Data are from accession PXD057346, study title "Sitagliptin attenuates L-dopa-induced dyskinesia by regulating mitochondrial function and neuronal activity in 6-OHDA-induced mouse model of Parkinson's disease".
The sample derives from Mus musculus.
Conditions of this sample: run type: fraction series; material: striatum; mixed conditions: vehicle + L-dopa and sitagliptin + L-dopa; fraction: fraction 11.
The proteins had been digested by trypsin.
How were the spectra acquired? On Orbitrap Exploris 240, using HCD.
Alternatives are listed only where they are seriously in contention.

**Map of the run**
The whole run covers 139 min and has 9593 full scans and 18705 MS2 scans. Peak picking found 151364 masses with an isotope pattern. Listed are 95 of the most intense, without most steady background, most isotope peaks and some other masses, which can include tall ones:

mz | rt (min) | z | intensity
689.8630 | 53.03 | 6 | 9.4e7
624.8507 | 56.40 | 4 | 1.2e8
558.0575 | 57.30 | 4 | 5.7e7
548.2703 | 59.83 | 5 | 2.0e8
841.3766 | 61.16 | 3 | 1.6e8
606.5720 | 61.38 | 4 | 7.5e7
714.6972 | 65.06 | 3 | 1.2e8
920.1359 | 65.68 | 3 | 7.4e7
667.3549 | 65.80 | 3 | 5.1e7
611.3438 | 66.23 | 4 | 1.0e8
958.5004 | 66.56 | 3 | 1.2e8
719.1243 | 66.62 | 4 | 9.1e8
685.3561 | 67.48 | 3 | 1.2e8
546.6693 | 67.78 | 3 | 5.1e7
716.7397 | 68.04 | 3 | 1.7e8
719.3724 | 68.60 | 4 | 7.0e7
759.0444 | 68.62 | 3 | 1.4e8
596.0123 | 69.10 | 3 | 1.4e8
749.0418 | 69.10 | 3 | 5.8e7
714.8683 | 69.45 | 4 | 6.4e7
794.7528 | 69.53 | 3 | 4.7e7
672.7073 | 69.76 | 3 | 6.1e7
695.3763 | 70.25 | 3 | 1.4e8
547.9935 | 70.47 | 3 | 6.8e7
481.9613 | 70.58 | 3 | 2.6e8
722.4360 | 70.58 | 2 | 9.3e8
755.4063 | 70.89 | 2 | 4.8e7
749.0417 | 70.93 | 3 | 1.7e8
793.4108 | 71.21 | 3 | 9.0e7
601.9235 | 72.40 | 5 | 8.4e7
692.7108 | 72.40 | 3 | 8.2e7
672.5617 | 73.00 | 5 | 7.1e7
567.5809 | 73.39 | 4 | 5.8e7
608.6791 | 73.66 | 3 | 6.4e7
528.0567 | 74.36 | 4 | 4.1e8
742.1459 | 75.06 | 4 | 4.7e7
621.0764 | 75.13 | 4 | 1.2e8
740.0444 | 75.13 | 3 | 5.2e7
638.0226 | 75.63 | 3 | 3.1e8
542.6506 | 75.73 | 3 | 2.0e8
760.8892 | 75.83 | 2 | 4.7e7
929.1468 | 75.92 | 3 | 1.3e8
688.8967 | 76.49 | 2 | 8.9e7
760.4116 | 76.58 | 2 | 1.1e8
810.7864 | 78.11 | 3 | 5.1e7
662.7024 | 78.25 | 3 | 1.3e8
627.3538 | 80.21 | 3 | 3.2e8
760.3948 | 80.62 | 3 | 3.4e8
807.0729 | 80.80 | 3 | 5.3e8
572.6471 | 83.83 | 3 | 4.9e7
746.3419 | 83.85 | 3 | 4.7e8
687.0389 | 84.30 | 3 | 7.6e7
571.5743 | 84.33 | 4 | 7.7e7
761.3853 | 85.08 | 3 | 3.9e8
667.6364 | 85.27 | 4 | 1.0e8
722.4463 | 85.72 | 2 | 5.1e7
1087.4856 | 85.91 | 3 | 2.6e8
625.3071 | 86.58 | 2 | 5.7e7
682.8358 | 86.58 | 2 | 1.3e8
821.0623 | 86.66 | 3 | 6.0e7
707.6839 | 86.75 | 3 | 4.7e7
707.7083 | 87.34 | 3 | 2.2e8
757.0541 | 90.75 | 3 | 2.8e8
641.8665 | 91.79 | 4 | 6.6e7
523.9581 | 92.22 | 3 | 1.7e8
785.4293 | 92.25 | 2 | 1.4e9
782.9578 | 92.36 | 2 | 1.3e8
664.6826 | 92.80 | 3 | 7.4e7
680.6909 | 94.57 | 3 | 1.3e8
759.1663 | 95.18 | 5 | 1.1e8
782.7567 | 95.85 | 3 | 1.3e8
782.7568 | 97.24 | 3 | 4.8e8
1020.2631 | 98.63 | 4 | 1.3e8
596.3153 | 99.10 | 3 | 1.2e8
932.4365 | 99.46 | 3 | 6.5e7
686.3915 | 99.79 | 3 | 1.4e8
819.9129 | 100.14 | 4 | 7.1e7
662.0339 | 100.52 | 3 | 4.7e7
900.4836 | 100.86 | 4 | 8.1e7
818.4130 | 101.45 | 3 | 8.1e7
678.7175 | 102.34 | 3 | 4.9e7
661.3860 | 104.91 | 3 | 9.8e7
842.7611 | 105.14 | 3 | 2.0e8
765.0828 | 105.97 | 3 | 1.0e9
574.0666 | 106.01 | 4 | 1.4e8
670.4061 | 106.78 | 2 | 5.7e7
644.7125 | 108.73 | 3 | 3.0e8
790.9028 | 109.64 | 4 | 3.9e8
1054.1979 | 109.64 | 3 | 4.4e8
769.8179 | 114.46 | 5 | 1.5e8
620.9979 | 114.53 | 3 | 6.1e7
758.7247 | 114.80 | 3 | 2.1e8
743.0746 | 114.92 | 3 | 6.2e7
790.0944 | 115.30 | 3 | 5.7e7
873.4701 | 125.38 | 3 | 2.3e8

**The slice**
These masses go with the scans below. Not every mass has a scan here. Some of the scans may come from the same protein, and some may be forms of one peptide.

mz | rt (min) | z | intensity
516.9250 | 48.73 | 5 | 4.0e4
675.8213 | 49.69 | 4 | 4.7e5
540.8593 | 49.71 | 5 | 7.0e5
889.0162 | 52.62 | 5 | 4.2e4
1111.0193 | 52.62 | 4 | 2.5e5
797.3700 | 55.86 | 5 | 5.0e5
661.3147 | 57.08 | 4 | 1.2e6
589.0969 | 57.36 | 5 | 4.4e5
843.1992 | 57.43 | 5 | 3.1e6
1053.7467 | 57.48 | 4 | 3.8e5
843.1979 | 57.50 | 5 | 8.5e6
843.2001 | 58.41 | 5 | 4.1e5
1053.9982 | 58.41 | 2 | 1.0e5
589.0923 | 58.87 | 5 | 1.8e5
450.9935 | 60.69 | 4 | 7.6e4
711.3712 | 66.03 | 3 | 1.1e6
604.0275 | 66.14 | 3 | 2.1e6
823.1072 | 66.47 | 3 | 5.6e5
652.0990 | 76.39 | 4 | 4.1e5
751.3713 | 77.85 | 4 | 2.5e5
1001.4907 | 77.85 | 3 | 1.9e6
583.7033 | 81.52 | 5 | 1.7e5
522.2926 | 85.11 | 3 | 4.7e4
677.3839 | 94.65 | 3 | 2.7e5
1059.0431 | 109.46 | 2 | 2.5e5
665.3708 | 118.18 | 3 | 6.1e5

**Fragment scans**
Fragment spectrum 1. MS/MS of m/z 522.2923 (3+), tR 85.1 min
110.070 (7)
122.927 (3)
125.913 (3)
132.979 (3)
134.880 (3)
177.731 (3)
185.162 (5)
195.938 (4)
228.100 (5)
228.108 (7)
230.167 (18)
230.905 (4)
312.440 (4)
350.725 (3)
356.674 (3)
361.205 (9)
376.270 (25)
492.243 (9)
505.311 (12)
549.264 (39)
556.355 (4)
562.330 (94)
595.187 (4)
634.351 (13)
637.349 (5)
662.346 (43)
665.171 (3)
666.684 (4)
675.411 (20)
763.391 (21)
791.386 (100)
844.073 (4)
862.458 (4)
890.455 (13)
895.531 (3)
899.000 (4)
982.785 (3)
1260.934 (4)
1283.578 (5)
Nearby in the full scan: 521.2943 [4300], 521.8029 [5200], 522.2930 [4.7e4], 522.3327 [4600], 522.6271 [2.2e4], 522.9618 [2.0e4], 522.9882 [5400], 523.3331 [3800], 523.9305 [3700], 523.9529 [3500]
Ranking:
- (+229.16)-MMGLEVLGEK(+229.16) [99%]
From: RNA cytosine C(5)-methyltransferase NSUN2 (Nsun2, Q1HFZ0)
Peak identities: 230.167: tag ion | 361.205: b1 | 376.270: y1 | 492.243: b2 | 505.311: y2 | 549.264: b3 | 562.330: y3 | 634.351: a4 | 662.346: b4 | 675.411: y4 | 763.391: a5 | 791.386: b5 | 862.458: a6 | 890.455: b6

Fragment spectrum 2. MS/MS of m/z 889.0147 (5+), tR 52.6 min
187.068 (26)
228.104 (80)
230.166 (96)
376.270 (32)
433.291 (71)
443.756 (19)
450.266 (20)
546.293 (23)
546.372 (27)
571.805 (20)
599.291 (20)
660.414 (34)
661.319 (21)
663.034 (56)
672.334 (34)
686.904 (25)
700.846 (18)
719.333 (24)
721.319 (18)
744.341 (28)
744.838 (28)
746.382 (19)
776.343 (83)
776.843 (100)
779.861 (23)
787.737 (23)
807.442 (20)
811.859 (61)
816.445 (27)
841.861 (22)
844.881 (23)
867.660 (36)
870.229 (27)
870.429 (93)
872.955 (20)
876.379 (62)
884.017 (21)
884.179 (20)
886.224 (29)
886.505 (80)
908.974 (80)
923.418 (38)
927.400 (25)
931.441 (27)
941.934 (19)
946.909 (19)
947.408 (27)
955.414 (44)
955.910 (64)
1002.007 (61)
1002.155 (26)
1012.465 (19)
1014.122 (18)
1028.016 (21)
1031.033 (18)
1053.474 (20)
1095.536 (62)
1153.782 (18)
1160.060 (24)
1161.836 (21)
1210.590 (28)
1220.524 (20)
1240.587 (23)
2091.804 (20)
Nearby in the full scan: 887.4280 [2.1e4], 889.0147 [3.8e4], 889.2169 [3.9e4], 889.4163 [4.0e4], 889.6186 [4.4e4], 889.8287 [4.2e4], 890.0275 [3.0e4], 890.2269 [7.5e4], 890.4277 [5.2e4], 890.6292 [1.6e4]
Ranking:
- (+229.16)-DM(+15.99)K(+229.16)GGQDDDDAETGLTEGEGEGEEEK(+229.16)EPENLGK(+229.16) [90%]
From: Synaptotagmin-2 (Syt2, P46097)
Peak identities: 230.166: tag ion | 376.270: y1 | 433.291: y2 | 443.756: y6^2+ | 546.293: b6^2+ | 546.372: y3 | 660.414: y4 | 661.319: b8^2+ | 686.904: y8^2+ | 776.343: b10^2+ | 776.843: b10^2+ isotope | 811.859: b11^2+ | 876.379: b12^2+ | 886.505: y6 | 908.974: y12^2+ | 946.909: b14-NH3^2+ | 947.408: b14-NH3^2+ isotope | 955.414: b14^2+ | 955.910: b14^2+ isotope | 1002.007: y14^2+ | 1053.474: b16-H2O^2+

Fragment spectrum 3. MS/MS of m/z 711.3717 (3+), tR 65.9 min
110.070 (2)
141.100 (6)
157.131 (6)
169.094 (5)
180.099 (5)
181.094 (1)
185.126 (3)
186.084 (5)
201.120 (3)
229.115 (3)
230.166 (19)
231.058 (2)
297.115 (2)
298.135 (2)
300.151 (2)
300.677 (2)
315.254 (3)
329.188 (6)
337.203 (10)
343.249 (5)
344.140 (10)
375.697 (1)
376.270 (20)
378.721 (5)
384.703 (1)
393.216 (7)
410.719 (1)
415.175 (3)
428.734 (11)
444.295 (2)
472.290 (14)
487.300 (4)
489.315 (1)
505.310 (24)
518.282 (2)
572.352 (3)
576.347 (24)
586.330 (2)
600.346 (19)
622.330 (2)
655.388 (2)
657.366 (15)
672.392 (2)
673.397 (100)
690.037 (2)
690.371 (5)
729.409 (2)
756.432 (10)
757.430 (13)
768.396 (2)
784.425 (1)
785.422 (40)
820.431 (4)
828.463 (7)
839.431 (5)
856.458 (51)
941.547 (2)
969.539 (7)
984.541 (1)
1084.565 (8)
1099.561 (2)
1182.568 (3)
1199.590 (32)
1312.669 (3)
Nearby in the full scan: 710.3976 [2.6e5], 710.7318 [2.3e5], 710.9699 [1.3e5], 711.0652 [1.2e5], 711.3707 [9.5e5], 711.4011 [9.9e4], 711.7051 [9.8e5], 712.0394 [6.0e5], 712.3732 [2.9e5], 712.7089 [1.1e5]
Ranking:
- (+229.16)-LEQGQAIDDLM(+15.99)PAQ(+0.98)K(+229.16) [99%]
From: Creatine kinase B-type (Ckb, Q04447)
Peak identities: 141.100: int. PA-CO | 157.131: int. AI-CO | 169.094: int. PA | 185.126: int. AI | 186.084: int. QG | 201.120: int. ID-CO | 229.115: int. ID | 230.166: tag ion | 231.058: int. DD | 298.135: int. PAQ(+0.98) | 300.151: int. AID | 315.254: a1 | 337.203: y4^2+ | 343.249: b1 | 344.140: int. IDD | 376.270: y1 | 378.721: y5-CH4SO^2+ | 410.719: y5^2+ | 415.175: int. AIDD | 444.295: a2 | 472.290: b2 | 487.300: y2-H2O | 505.310: y2 | 572.352: a3 | 576.347: y3 | 600.346: b3 | 655.388: y4-H2O | 657.366: b4 | 673.397: y4 | 690.037: parent-CH4SO^3+ | 690.371: parent-CH4SO^3+ isotope | 756.432: y5-CH4SO | 757.430: a5 | 768.396: b5-NH3 | 785.422: b5 | 820.431: y5 | 828.463: a6 | 839.431: b6-NH3 | 856.458: b6 | 941.547: a7 | 969.539: b7 | 984.541: y7-CH4SO | 1084.565: b8 | 1099.561: y8-CH4SO | 1182.568: b9-NH3 | 1199.590: b9 | 1312.669: b10

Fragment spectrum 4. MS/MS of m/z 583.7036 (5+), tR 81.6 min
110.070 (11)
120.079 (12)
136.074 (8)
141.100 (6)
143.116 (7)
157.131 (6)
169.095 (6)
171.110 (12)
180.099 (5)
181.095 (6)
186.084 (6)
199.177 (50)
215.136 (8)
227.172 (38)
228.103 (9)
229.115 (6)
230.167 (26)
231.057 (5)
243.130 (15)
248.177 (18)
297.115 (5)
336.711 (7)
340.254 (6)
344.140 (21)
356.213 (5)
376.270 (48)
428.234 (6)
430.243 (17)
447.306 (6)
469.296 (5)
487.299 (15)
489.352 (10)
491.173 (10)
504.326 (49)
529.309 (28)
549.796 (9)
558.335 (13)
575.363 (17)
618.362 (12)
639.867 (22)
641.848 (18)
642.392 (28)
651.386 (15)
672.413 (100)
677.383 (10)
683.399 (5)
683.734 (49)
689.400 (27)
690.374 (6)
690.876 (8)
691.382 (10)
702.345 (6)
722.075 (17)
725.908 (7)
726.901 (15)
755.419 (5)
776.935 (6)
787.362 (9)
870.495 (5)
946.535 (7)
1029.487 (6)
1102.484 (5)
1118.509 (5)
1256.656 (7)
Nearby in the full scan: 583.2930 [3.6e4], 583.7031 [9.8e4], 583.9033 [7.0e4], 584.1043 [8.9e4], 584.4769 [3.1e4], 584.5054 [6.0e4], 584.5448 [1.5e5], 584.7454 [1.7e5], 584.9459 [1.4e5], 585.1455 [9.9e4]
Ranking:
- LLIEM(+15.99)EQRLEQGQAIDDLMPAQK(+229.16) [45%]
- LLIEMEQRLEQGQAIDDLM(+15.99)PAQK(+229.16) [40%]
From: Creatine kinase B-type (Ckb, Q04447)
Peak identities for the first candidate: 199.177: a2 | 227.172: b2 | 230.167: tag ion | 336.711: y4^2+ | 340.254: b3 | 344.140: int. IDD | 356.213: int. LIE | 376.270: y1 | 469.296: b4 | 487.299: y2-NH3 | 504.326: y2 | 558.335: y3-NH3 | 575.363: y3 | 672.413: y4

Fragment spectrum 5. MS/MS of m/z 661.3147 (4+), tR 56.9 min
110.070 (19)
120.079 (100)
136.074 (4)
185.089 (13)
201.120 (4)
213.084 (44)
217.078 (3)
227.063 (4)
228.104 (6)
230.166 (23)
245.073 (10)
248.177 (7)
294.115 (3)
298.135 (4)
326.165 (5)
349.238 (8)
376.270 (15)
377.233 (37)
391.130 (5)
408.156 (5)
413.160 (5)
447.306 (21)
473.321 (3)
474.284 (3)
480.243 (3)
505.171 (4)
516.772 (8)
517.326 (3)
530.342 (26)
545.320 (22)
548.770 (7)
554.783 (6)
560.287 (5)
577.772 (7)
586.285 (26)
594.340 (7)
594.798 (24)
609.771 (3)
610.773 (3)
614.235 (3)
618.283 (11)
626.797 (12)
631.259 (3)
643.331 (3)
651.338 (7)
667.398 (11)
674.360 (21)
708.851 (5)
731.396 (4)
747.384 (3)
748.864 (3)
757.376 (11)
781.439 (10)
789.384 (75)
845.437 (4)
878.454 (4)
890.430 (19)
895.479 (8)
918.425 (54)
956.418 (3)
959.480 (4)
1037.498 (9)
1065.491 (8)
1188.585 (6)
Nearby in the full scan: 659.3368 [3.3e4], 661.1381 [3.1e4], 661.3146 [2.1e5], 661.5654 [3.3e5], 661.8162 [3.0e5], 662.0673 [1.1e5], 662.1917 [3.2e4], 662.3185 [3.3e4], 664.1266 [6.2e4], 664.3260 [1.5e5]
Ranking:
- (+229.16)-FPAEDEFPDLS(-18.01)SHNNHM(+15.99)AK(+229.16) [45%]
- (+229.16)-FPAEDEFPDLSS(-18.01)HNNHM(+15.99)AK(+229.16) [45%]
From: Creatine kinase B-type (Ckb, Q04447)
Peak identities for the first candidate: 110.070: imm. H | 120.079: imm. F | 185.089: int. PD-CO | 213.084: int. PD | 217.078: int. ED-CO | 227.063: int. ED-H2O | 230.166: tag ion | 245.073: int. ED | 294.115: int. S(-18.01)SH | 298.135: int. PAE | 326.165: int. PDL | 349.238: a1 | 376.270: y1 | 377.233: b1 | 408.156: int. S(-18.01)SHN | 413.160: int. PAED | 447.306: y2 | 474.284: b2 | 480.243: y6^2+ | 516.772: y7-CH4SO^2+ | 517.326: a3 | 530.342: y3-CH4SO | 545.320: b3 | 548.770: y7^2+ | 594.340: y3 | 594.798: y9-CH4SO^2+ | 618.283: y9-NH3^2+ | 626.797: y9^2+ | 667.398: y4-CH4SO | 674.360: b4 | 731.396: y4 | 781.439: y5-CH4SO | 789.384: b5 | 845.437: y5 | 890.430: a6 | 895.479: y6-CH4SO | 918.425: b6 | 956.418: b15^2+ | 959.480: y6 | 1037.498: a7 | 1065.491: b7 | 1188.585: y9-CH4SO

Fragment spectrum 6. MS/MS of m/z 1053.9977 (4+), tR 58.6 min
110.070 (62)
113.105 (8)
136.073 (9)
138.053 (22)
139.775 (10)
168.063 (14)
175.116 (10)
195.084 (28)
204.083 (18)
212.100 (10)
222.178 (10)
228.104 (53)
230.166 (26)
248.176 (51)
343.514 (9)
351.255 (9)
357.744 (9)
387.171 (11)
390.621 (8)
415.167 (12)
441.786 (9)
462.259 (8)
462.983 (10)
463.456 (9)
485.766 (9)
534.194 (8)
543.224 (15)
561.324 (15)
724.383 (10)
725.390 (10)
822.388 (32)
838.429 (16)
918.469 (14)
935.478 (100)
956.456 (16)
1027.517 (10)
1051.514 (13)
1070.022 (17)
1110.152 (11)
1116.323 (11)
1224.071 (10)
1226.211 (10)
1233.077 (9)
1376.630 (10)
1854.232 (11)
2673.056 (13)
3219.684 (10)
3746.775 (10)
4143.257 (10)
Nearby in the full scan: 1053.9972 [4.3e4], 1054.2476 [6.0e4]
Ranking:
- (+229.16)-HGGYQPSDEHK(+229.16)TDLN(+0.98)PDNLQGGDDLDPNYVLSSR [20%]
- (+229.16)-HGGYQ(+0.98)PSDEHK(+229.16)TDLNPDNLQGGDDLDPNYVLSSR [20%]
- (+229.16)-HGGYQPSDEHK(+229.16)TDLNPDNLQGGDDLDPNYVLSSR picked at isotope +1 [5%]
From: Creatine kinase B-type (Ckb, Q04447), if the peptide is right
Peak identities for the first candidate: 110.070: imm. H | 136.073: imm. Y | 175.116: y1 | 230.166: tag ion | 462.259: y4 | 561.324: y5 | 724.383: y6 | 822.388: b18^3+ | 838.429: y7 | 918.469: y8-NH3 | 935.478: y8 | 956.456: b7 | 1070.022: b15^2+ | 1224.071: b18-H2O^2+ | 1233.077: b18^2+ | 1376.630: y12-NH3

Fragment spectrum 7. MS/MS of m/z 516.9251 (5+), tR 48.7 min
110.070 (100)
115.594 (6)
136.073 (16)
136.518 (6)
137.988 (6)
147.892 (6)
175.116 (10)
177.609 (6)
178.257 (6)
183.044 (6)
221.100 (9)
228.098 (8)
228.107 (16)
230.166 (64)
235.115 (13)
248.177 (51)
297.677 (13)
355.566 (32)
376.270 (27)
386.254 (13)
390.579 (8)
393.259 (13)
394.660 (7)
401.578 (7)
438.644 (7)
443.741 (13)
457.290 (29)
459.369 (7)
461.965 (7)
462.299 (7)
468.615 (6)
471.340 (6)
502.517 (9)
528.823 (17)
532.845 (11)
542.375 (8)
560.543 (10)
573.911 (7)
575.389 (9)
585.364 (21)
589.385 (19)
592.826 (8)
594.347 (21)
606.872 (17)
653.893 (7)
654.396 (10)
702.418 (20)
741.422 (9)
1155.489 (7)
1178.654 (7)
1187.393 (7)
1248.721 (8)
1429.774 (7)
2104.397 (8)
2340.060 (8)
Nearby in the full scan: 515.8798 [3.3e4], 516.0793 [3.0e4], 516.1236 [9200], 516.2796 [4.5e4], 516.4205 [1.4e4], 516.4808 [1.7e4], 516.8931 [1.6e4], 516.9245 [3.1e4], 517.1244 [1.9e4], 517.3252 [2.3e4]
Ranking:
- (+229.16)-AGVHIK(+229.16)LPHLGK(+229.16)HEK(+229.16) [99%]
From: Creatine kinase B-type (Ckb, Q04447)
Peak identities: 110.070: imm. H | 230.166: tag ion | 235.115: int. PH | 297.677: b4^2+ | 355.566: b6^3+ | 376.270: y1 | 390.579: y6^3+ | 393.259: b7^3+ | 457.290: b3 | 468.615: y8^3+ | 471.340: int. IK(+229.16) | 528.823: y5^2+ | 532.845: b6^2+ | 585.364: y6^2+ | 589.385: b7^2+ | 594.347: b4 | 653.893: y7^2+ | 654.396: y7^2+ isotope | 702.418: y8^2+

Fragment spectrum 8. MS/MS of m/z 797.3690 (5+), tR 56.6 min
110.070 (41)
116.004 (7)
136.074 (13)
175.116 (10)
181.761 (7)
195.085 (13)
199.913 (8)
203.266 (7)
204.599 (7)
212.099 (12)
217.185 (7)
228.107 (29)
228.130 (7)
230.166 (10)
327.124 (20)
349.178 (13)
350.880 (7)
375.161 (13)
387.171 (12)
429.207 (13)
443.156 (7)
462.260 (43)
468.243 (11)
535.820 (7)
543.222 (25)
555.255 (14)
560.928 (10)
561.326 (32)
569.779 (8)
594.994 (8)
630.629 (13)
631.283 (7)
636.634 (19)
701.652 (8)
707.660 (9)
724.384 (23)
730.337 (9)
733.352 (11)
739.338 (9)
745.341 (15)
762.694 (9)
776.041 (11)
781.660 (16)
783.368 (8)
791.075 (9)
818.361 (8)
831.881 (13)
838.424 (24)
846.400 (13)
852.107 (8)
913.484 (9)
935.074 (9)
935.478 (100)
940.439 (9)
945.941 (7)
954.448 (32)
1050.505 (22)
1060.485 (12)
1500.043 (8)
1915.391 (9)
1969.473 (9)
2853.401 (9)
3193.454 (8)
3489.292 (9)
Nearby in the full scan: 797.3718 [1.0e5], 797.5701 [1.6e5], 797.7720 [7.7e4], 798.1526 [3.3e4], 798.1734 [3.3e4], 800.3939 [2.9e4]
Ranking:
- HGGYQPSDEHK(+229.16)TDLNPDNLQGGDDLDPNYVLSSR [90%]
From: Creatine kinase B-type (Ckb, Q04447)
Peak identities: 110.070: imm. H | 136.074: imm. Y | 175.116: y1 | 195.085: b2 | 212.099: int. NP | 228.130: int. LN | 230.166: tag ion | 327.124: int. NPD | 349.178: y3 | 375.161: int. PNY | 462.260: y4 | 468.243: y8^2+ | 543.222: b5 | 561.326: y5 | 707.660: b17^3+ | 724.384: y6 | 745.341: y14-H2O^2+ | 783.368: b19^3+ | 838.424: y7 | 935.478: y8 | 945.941: b15-H2O^2+ | 1050.505: y9

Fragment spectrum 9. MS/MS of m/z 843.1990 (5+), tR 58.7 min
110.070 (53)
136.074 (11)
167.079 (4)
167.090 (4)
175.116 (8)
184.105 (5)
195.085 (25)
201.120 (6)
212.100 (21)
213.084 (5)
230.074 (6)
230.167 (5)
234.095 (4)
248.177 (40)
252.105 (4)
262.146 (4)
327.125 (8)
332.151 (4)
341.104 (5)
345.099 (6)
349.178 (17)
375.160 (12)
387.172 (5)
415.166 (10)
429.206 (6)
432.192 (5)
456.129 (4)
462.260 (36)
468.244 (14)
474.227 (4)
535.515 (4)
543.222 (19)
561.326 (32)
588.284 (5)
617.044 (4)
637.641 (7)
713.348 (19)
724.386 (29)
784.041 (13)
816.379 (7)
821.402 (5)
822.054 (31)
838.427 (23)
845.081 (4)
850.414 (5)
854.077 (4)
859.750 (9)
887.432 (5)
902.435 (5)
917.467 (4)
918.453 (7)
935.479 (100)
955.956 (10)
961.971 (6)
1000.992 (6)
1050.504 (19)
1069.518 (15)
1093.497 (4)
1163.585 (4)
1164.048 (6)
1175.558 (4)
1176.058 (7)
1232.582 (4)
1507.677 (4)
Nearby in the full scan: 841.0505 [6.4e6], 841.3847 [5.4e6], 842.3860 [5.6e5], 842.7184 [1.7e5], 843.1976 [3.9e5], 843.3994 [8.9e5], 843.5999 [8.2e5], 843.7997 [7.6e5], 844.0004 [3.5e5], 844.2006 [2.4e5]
Compared with scan 8, this peptide measures about 229.15 Da heavier. Recurring here: scan 8's y3, y4, y5, y6, y7, y8, y8^2+ and y9. Moved by the same mass, divided by the ion's charge: scan 8's b17^3+ to 784.041, b19^3+ to 859.750.
Ranking:
- (+229.16)-HGGYQPSDEHK(+229.16)TDLNPDNLQGGDDLDPNYVLSSR [90%]
From: Creatine kinase B-type (Ckb, Q04447)
Peak identities: 110.070: imm. H | 136.074: imm. Y | 175.116: y1 | 184.105: int. NP-CO | 201.120: int. LS | 212.100: int. NP | 213.084: int. PD | 230.074: int. DN | 230.167: tag ion | 262.146: y2 | 327.125: int. NPD | 332.151: y3-NH3 | 345.099: int. GGDD | 349.178: y3 | 375.160: int. PNY | 462.260: y4 | 468.244: y8^2+ | 474.227: int. PNYV | 561.326: y5 | 637.641: b13^3+ | 713.348: b15^3+ | 724.386: y6 | 784.041: b17^3+ | 821.402: y7-NH3 | 822.054: b18^3+ | 838.427: y7 | 859.750: b19^3+ | 902.435: b20^3+ | 917.467: y8-H2O | 918.453: y8-NH3 | 935.479: y8 | 955.956: b13^2+ | 1050.504: y9 | 1069.518: b15^2+ | 1163.585: y10 | 1175.558: b17^2+ | 1176.058: b17^2+ isotope | 1232.582: b18^2+ | 1507.677: y14

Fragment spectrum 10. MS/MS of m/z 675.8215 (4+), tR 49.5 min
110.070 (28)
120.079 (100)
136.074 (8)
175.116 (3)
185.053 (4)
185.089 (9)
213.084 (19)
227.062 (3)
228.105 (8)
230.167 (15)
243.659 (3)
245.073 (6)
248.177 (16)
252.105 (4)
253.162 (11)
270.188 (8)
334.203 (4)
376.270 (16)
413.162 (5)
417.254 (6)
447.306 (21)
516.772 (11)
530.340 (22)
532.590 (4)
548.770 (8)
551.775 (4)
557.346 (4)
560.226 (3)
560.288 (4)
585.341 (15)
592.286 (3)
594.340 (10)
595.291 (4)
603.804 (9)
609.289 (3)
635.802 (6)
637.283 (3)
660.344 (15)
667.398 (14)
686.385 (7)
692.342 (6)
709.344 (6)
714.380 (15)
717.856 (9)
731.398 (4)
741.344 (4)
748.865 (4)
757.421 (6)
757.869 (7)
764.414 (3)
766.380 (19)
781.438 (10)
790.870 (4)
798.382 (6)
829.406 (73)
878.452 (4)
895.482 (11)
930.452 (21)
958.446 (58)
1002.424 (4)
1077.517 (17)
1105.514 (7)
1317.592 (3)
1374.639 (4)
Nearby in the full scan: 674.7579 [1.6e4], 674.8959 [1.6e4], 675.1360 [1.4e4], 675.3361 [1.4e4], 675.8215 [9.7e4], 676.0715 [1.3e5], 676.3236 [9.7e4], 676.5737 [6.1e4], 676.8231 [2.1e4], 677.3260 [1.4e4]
Ranking:
- LRFPAEDEFPDLSSHNNHM(+15.99)AK(+229.16) [99%]
From: Creatine kinase B-type (Ckb, Q04447)
Peak identities: 110.070: imm. H | 120.079: imm. F | 185.089: int. PD-CO | 213.084: int. PD | 227.062: int. ED-H2O | 230.167: tag ion | 245.073: int. ED | 252.105: int. HN | 253.162: b2-NH3 | 270.188: b2 | 376.270: y1 | 413.162: int. PAED | 417.254: b3 | 447.306: y2 | 516.772: y7-CH4SO^2+ | 530.340: y3-CH4SO | 532.590: y12^3+ | 548.770: y7^2+ | 557.346: a5 | 560.288: y8-CH4SO^2+ | 585.341: b5 | 592.286: y8^2+ | 594.340: y3 | 603.804: y9-CH4SO^2+ | 635.802: y9^2+ | 637.283: int. PDLSSH | 660.344: y10-CH4SO^2+ | 667.398: y4-CH4SO | 686.385: a6 | 692.342: y10^2+ | 714.380: b6 | 731.398: y4 | 741.344: y11-NH3^2+ | 766.380: y12-CH4SO^2+ | 781.438: y5-CH4SO | 798.382: y12^2+ | 829.406: b7 | 895.482: y6-CH4SO | 930.452: a8 | 958.446: b8 | 1077.517: a9 | 1105.514: b9 | 1317.592: b11

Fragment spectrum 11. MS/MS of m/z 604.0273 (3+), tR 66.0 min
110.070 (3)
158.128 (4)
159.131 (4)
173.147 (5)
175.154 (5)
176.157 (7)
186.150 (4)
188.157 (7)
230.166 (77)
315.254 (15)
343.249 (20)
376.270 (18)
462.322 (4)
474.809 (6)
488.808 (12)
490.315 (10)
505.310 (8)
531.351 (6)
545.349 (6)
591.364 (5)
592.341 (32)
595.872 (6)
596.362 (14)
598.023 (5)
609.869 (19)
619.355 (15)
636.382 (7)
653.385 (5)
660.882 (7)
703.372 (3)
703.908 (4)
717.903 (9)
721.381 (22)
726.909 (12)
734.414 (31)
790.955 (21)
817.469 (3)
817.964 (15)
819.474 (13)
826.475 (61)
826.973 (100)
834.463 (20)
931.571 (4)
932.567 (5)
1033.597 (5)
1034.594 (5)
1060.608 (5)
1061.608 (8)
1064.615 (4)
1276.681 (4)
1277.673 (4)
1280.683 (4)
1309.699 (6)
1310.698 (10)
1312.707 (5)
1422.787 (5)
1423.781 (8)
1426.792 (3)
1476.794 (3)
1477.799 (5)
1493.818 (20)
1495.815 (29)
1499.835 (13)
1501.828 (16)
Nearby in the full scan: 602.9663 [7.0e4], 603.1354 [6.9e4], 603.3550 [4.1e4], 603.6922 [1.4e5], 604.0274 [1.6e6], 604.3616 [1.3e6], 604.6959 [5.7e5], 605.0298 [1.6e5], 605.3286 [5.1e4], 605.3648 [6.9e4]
Ranking:
- (+229.16)-LFEK(+229.16)LESEK(+229.16) [99%]
From: Alpha-parvin (Parva, Q9EPC1)
Peak identities: 230.166: tag ion | 315.254: a1 | 343.249: b1 | 376.270: y1 | 462.322: a2 | 488.808: b4^2+ | 490.315: b2 | 505.310: y2 | 545.349: b5^2+ | 591.364: a3 | 592.341: y3 | 596.362: y6^2+ | 598.023: parent-H2O^3+ | 609.869: b6^2+ | 619.355: b3 | 653.385: b7^2+ | 660.882: y7^2+ | 703.372: y4-H2O | 717.903: b8^2+ | 721.381: y4 | 734.414: y8^2+ | 834.463: y5

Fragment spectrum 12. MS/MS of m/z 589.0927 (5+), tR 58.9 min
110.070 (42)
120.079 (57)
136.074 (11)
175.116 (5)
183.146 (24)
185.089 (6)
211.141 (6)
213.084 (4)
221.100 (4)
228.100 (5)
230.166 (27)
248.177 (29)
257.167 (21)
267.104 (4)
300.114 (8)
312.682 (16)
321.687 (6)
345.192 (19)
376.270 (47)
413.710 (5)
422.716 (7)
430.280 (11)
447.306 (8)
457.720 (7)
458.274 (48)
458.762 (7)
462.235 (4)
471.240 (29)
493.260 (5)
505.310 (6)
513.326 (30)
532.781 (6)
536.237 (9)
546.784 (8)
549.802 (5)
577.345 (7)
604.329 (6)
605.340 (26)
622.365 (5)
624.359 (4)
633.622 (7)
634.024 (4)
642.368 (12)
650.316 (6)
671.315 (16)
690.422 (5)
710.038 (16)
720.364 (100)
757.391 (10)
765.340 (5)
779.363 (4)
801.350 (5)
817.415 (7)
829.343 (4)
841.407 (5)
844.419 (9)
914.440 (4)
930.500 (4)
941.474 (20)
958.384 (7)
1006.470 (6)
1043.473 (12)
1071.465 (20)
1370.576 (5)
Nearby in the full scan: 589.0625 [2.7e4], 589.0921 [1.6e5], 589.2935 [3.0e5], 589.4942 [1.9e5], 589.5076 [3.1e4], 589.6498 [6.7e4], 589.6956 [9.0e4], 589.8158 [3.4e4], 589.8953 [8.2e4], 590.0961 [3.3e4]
Ranking:
- (+229.16)-DLFDPIIEERHGGYQ(+0.98)PSDEHK(+229.16) [75%]
- (+229.16)-DLFDPIIEERHGGYQPSDEHK(+229.16) picked at isotope +1 [10%]
From: Creatine kinase B-type (Ckb, Q04447)
Peak identities for the first candidate: 110.070: imm. H | 120.079: imm. F | 136.074: imm. Y | 183.146: int. PI-CO | 185.089: int. PS | 211.141: int. PI | 213.084: int. DP | 230.166: tag ion | 257.167: y2^2+ | 267.104: int. EH | 300.114: int. PSD | 312.682: y3-H2O^2+ | 321.687: y3^2+ | 345.192: b1 | 376.270: y1 | 413.710: y5-H2O^2+ | 422.716: y5^2+ | 430.280: a2 | 458.274: b2 | 462.235: y6-H2O^2+ | 471.240: y6^2+ | 513.326: y2 | 577.345: a3 | 605.340: b3 | 624.359: y3-H2O | 633.622: y14^3+ | 642.368: y3 | 671.315: y15^3+ | 720.364: b4 | 757.391: y4 | 817.415: b5 | 844.419: y5 | 930.500: b6 | 941.474: y6 | 1006.470: y15^2+

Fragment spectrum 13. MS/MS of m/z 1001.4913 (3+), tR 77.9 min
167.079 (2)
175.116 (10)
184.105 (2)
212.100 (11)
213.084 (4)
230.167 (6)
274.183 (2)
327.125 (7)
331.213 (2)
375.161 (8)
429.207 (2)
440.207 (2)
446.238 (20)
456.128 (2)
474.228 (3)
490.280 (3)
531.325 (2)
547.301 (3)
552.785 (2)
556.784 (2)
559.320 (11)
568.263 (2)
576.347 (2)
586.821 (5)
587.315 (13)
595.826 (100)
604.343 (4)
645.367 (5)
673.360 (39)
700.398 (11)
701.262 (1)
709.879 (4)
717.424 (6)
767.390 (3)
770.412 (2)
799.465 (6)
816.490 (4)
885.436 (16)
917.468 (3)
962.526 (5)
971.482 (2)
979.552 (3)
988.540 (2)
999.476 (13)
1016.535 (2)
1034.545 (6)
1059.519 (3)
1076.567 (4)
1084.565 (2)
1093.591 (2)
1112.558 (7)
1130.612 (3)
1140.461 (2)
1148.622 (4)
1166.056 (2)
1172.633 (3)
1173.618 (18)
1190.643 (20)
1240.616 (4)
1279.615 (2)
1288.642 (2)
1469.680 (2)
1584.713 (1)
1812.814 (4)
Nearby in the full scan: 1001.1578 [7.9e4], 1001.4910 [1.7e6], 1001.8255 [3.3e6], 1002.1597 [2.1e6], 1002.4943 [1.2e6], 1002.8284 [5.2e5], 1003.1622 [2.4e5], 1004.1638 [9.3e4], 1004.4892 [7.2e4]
Ranking:
- (+229.16)-TDLNPDNLQGGDDLDPNYVLSSRVR [99%]
From: Creatine kinase B-type (Ckb, Q04447)
Peak identities: 175.116: y1 | 184.105: int. NP-CO | 212.100: int. NP | 213.084: int. PD | 230.167: tag ion | 274.183: y2 | 327.125: int. NPD | 331.213: b1 | 375.161: int. PNY | 440.207: int. DLNP | 446.238: b2 | 474.228: int. PNYV | 490.280: y8^2+ | 531.325: a3 | 547.301: y9^2+ | 559.320: b3 | 568.263: int. PDNLQ | 586.821: y10-H2O^2+ | 587.315: y5-NH3 | 595.826: y10^2+ | 604.343: y5 | 645.367: a4 | 673.360: b4 | 700.398: y6-NH3 | 709.879: y12^2+ | 717.424: y6 | 767.390: y13^2+ | 770.412: b5 | 799.465: y7-NH3 | 816.490: y7 | 885.436: b6 | 962.526: y8-NH3 | 971.482: a7 | 979.552: y8 | 999.476: b7 | 1059.519: y19^2+ | 1076.567: y9-NH3 | 1084.565: a8 | 1093.591: y9 | 1112.558: b8 | 1172.633: y10-H2O | 1173.618: y10-NH3 | 1190.643: y10 | 1240.616: b9 | 1279.615: b10-H2O | 1288.642: y11-NH3 | 1469.680: b12 | 1584.713: b13 | 1812.814: b15

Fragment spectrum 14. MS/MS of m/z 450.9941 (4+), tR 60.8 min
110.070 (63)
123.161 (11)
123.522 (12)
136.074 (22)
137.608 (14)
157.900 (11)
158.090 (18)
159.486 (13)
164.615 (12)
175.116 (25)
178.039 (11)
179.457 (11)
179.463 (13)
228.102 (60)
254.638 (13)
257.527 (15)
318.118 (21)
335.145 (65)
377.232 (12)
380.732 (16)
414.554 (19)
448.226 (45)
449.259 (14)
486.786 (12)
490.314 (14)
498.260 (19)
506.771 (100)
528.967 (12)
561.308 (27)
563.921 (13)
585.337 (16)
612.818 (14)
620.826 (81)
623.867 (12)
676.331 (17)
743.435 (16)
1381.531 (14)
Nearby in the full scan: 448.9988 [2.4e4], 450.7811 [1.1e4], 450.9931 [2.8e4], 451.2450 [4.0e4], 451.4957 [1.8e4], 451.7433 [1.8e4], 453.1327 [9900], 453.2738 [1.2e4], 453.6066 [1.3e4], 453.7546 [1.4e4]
Ranking:
- (+229.16)-FLNRHDLDLIC(+57.02)R [99%]
From: Serine/threonine-protein phosphatase PP1-beta catalytic subunit (Ppp1cb, P62141)
Peak identities: 110.070: imm. H | 158.090: y1-NH3 | 175.116: y1 | 318.118: y2-NH3 | 335.145: y2 | 377.232: b1 | 380.732: b4^2+ | 448.226: y3 | 449.259: b5^2+ | 490.314: b2 | 498.260: b6-NH3^2+ | 506.771: b6^2+ | 561.308: y4 | 620.826: b8^2+ | 676.331: y5

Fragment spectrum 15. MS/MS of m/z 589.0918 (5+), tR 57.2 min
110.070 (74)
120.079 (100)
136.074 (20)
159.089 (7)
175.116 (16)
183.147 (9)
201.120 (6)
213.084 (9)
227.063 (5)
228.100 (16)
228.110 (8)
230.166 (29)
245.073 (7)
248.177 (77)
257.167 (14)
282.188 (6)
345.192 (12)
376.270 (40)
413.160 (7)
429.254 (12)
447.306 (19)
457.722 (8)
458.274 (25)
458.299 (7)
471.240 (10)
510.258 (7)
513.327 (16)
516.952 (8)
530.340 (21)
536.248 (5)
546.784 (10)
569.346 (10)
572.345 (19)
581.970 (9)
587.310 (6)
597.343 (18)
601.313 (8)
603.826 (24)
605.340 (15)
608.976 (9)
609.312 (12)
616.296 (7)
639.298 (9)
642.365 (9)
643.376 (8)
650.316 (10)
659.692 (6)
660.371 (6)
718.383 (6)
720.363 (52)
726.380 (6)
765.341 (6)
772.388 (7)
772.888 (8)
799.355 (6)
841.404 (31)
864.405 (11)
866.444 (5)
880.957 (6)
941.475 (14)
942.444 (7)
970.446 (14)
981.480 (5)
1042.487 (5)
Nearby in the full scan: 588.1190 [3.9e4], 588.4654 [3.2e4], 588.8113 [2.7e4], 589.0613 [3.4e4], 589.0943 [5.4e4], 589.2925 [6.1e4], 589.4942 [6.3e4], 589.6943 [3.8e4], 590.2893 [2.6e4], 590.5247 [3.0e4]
Ranking:
- (+229.16)-DLFDPIIEERHGGYQ(+0.98)PSDEHK(+229.16) [65%]
- (+229.16)-DLFDPIIEERHGGYQPSDEHK(+229.16) picked at isotope +1 [25%]
From: Creatine kinase B-type (Ckb, Q04447)
Peak identities for the first candidate: 110.070: imm. H | 120.079: imm. F | 136.074: imm. Y | 213.084: int. DP | 227.063: int. DE-H2O | 230.166: tag ion | 245.073: int. DE | 257.167: y2^2+ | 345.192: b1 | 376.270: y1 | 458.274: b2 | 471.240: y6^2+ | 513.327: y2 | 605.340: b3 | 642.365: y3 | 720.363: b4 | 941.475: y6

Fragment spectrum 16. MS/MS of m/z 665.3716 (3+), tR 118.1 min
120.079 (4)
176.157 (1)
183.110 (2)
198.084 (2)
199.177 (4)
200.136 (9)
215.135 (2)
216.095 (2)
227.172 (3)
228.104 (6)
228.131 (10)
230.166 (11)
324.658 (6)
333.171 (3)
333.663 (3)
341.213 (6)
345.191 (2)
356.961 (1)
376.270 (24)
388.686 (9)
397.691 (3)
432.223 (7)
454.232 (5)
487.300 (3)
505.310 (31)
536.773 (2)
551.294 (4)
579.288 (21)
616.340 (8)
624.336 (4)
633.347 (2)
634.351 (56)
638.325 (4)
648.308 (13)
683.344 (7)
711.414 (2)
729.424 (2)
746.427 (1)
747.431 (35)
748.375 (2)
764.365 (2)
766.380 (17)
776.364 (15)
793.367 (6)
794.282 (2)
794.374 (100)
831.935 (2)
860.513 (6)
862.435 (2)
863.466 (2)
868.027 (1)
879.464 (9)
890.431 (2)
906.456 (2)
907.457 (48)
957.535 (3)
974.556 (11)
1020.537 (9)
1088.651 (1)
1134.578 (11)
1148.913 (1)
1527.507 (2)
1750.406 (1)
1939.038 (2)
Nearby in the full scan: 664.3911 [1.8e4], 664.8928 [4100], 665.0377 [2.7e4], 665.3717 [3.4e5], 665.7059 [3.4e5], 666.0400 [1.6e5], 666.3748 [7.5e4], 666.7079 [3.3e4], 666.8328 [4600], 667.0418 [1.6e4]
Ranking:
- (+229.16)-DSFSQLINLLEEK(+229.16) [99%]
From: ADP-ribosylation factor-like protein 15 (Arl15, Q8BGR6)
Peak identities: 120.079: imm. F | 198.084: int. SQ-H2O | 199.177: int. LI-CO | 200.136: int. IN-CO | 216.095: int. SQ | 227.172: int. LI | 228.131: int. IN | 230.166: tag ion | 341.213: int. LIN | 345.191: b1 | 376.270: y1 | 432.223: b2 | 487.300: y2-H2O | 505.310: y2 | 551.294: a3 | 579.288: b3 | 616.340: y3-H2O | 634.351: y3 | 648.308: b4-H2O | 729.424: y4-H2O | 747.431: y4 | 766.380: a5 | 776.364: b5-H2O | 794.374: b5 | 860.513: y5 | 879.464: a6 | 890.431: b6-NH3 | 907.457: b6 | 957.535: y6-NH3 | 974.556: y6 | 1020.537: b7 | 1134.578: b8

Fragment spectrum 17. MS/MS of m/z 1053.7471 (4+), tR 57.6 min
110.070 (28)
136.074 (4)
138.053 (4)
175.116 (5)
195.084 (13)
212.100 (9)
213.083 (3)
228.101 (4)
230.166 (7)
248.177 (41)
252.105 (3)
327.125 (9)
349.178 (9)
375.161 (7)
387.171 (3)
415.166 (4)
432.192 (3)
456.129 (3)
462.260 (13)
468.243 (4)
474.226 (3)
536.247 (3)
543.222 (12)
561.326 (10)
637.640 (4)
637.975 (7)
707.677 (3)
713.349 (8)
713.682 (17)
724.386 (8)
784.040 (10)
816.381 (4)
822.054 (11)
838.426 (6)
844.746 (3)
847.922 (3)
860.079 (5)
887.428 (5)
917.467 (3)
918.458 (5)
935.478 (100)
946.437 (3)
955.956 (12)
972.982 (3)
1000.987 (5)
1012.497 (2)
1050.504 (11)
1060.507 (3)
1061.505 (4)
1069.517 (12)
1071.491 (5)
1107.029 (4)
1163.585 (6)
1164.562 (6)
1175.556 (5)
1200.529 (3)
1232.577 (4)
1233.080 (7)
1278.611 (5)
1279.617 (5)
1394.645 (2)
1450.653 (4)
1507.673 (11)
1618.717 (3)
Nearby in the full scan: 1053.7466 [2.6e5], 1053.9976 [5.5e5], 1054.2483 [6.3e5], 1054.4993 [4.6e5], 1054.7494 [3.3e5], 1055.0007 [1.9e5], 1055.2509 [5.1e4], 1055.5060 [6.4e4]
Same neutral mass as scan 9, at another charge. Shared peaks include that scan's y5, y6, y7, y8, y8^2+, y9, y10 and y14.
Ranking:
- (+229.16)-HGGYQPSDEHK(+229.16)TDLNPDNLQGGDDLDPNYVLSSR [99%]
From: Creatine kinase B-type (Ckb, Q04447)
Peak identities: 110.070: imm. H | 136.074: imm. Y | 175.116: y1 | 212.100: int. NP | 213.083: int. PD | 230.166: tag ion | 327.125: int. NPD | 349.178: y3 | 375.161: int. PNY | 462.260: y4 | 468.243: y8^2+ | 474.226: int. PNYV | 536.247: b8^2+ | 561.326: y5 | 637.640: b13^3+ | 637.975: b13^3+ isotope | 713.349: b15^3+ | 713.682: b15^3+ isotope | 724.386: y6 | 784.040: b17^3+ | 822.054: b18^3+ | 838.426: y7 | 847.922: b11^2+ | 917.467: y8-H2O | 918.458: y8-NH3 | 935.478: y8 | 955.956: b13^2+ | 1012.497: b14^2+ | 1050.504: y9 | 1060.507: b15-H2O^2+ | 1069.517: b15^2+ | 1071.491: b8 | 1163.585: y10 | 1175.556: b17^2+ | 1200.529: b9 | 1232.577: b18^2+ | 1233.080: b18^2+ isotope | 1278.611: y11 | 1279.617: y11 isotope | 1450.653: y13 | 1507.673: y14 | 1618.717: y15-NH3

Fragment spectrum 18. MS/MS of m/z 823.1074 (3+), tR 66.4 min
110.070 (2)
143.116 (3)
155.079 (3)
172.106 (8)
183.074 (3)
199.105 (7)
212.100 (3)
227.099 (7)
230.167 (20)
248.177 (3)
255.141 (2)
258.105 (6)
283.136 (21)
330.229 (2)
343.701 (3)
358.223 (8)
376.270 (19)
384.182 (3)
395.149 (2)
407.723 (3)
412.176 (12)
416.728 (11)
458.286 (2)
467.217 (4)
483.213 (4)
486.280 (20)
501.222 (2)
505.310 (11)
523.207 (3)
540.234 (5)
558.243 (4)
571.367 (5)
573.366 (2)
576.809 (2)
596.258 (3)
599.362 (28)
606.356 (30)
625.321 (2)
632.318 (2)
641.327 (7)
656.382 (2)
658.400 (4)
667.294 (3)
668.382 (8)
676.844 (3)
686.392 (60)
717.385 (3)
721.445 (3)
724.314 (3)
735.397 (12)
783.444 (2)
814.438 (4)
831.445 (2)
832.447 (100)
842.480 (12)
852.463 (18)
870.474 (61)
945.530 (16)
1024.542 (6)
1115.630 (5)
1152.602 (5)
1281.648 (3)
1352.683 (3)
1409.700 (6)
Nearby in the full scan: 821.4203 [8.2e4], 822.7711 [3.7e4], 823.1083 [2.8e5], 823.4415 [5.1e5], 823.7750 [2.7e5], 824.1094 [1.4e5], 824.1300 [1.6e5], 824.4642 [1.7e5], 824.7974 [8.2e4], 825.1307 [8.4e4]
Ranking:
- (+229.16)-QQLSPSPGQEAGILPETEK(+229.16) [99%]
From: Cytoplasmic polyadenylation element-binding protein 4 (Cpeb4, Q7TN98)
Peak identities: 155.079: int. PG | 199.105: int. PE-CO | 227.099: int. PE | 230.167: tag ion | 258.105: int. QE | 283.136: int. PGQ | 330.229: a1 | 358.223: b1 | 376.270: y1 | 407.723: y5-H2O^2+ | 412.176: int. PGQE | 416.728: y5^2+ | 458.286: a2 | 467.217: int. PSPGQ | 483.213: int. PGQEA | 486.280: b2 | 505.310: y2 | 540.234: int. PGQEAG | 571.367: a3 | 596.258: int. PSPGQE | 599.362: b3 | 606.356: y3 | 658.400: a4 | 668.382: b4-H2O | 686.392: b4 | 717.385: y4-H2O | 735.397: y4 | 783.444: b5 | 814.438: y5-H2O | 832.447: y5 | 842.480: a6 | 852.463: b6-H2O | 870.474: b6 | 945.530: y6 | 1024.542: b8 | 1115.630: y8 | 1152.602: b9 | 1281.648: b10 | 1352.683: b11 | 1409.700: b12

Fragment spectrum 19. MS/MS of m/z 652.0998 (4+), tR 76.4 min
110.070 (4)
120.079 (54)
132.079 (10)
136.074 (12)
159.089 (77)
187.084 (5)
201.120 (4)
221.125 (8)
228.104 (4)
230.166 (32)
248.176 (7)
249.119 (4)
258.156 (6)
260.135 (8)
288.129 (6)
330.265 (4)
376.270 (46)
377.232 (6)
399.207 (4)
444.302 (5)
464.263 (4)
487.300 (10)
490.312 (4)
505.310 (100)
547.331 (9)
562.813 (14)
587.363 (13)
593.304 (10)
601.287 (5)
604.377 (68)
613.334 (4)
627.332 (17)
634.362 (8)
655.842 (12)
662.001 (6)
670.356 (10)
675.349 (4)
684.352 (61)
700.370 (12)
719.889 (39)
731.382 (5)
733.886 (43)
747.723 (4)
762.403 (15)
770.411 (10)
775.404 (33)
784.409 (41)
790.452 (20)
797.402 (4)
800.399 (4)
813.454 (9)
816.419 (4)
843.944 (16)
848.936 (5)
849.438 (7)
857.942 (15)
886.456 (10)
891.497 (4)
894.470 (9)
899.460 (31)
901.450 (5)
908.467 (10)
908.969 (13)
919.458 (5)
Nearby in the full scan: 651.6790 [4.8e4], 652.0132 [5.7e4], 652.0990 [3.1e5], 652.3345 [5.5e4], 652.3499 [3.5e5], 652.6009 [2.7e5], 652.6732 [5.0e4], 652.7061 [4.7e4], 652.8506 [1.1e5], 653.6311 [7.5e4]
Ranking:
- (+229.16)-FSESSK(+229.16)EGGVTFTWVEK(+229.16) [99%]
From: Signal transducer and activator of transcription 3 (Stat3, P42227)
Peak identities: 120.079: imm. F | 159.089: imm. W | 201.120: int. VT | 221.125: int. TF-CO | 230.166: tag ion | 249.119: int. TF | 260.135: int. TW-CO | 288.129: int. TW | 376.270: y1 | 377.232: b1 | 464.263: b2 | 487.300: y2-H2O | 505.310: y2 | 562.813: b6^2+ | 593.304: b3 | 604.377: y3 | 627.332: b7^2+ | 655.842: b8^2+ | 675.349: b9-H2O^2+ | 684.352: b9^2+ | 733.886: b10^2+ | 775.404: b11-H2O^2+ | 784.409: b11^2+ | 790.452: y4 | 848.936: b12-H2O^2+ | 849.438: b12-H2O^2+ isotope | 857.942: b12^2+ | 891.497: y5 | 899.460: b13-H2O^2+ | 908.467: b13^2+ | 908.969: b13^2+ isotope

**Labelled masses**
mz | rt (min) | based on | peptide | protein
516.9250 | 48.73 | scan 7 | (+229.16)-AGVHIK(+229.16)LPHLGK(+229.16)HEK(+229.16) | Ckb
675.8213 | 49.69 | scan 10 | LRFPAEDEFPDLSSHNNHM(+15.99)AK(+229.16) | Ckb
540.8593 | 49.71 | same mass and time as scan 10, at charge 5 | LRFPAEDEFPDLSSHNNHM(+15.99)AK(+229.16) | Ckb
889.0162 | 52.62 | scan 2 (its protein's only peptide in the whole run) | (+229.16)-DM(+15.99)K(+229.16)GGQDDDDAETGLTEGEGEGEEEK(+229.16)EPENLGK(+229.16) | Syt2 (rests on one peptide)
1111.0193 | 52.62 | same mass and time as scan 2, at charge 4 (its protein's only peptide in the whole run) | (+229.16)-DM(+15.99)K(+229.16)GGQDDDDAETGLTEGEGEGEEEK(+229.16)EPENLGK(+229.16) | Syt2 (rests on one peptide)
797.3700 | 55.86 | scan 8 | HGGYQPSDEHK(+229.16)TDLNPDNLQGGDDLDPNYVLSSR | Ckb
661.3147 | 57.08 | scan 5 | (+229.16)-FPAEDEFPDLS(-18.01)SHNNHM(+15.99)AK(+229.16) (site uncertain) | Ckb
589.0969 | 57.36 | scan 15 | (+229.16)-DLFDPIIEERHGGYQ(+0.98)PSDEHK(+229.16) (uncertain) | Ckb
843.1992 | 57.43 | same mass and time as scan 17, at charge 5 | (+229.16)-HGGYQPSDEHK(+229.16)TDLNPDNLQGGDDLDPNYVLSSR | Ckb
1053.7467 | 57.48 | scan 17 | (+229.16)-HGGYQPSDEHK(+229.16)TDLNPDNLQGGDDLDPNYVLSSR | Ckb
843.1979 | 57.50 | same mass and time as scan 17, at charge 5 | (+229.16)-HGGYQPSDEHK(+229.16)TDLNPDNLQGGDDLDPNYVLSSR | Ckb
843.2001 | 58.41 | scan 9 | (+229.16)-HGGYQPSDEHK(+229.16)TDLNPDNLQGGDDLDPNYVLSSR | Ckb
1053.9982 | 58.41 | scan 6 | (+229.16)-HGGYQPSDEHK(+229.16)TDLN(+0.98)PDNLQGGDDLDPNYVLSSR (only a guess) | Ckb, if the peptide is right
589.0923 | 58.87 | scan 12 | (+229.16)-DLFDPIIEERHGGYQ(+0.98)PSDEHK(+229.16) (uncertain) | Ckb
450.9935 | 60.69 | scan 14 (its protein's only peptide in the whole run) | (+229.16)-FLNRHDLDLIC(+57.02)R | Ppp1cb (rests on one peptide)
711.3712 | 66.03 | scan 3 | (+229.16)-LEQGQAIDDLM(+15.99)PAQ(+0.98)K(+229.16) | Ckb
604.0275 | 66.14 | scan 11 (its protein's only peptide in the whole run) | (+229.16)-LFEK(+229.16)LESEK(+229.16) | Parva (rests on one peptide)
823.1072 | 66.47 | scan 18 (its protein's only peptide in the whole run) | (+229.16)-QQLSPSPGQEAGILPETEK(+229.16) | Cpeb4 (rests on one peptide)
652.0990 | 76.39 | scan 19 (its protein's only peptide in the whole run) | (+229.16)-FSESSK(+229.16)EGGVTFTWVEK(+229.16) | Stat3 (rests on one peptide)
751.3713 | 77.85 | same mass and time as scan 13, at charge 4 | (+229.16)-TDLNPDNLQGGDDLDPNYVLSSRVR | Ckb
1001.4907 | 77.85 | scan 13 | (+229.16)-TDLNPDNLQGGDDLDPNYVLSSRVR | Ckb
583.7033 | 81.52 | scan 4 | LLIEM(+15.99)EQRLEQGQAIDDLMPAQK(+229.16) (site uncertain) | Ckb
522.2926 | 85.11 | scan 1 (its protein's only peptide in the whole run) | (+229.16)-MMGLEVLGEK(+229.16) | Nsun2 (rests on one peptide)
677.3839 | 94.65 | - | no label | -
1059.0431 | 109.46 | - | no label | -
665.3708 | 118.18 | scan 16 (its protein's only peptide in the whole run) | (+229.16)-DSFSQLINLLEEK(+229.16) | Arl15 (rests on one peptide)

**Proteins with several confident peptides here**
- Scans 3, 4, 5, 7, 8, 9, 10, 12, 13, 15 and 17: 8 peptides of Creatine kinase B-type (Ckb, Q04447). These scans cover residues 12-32, 87-132, 293-307 and 359-381 of its 381 residues. Scan 6 may belong here too.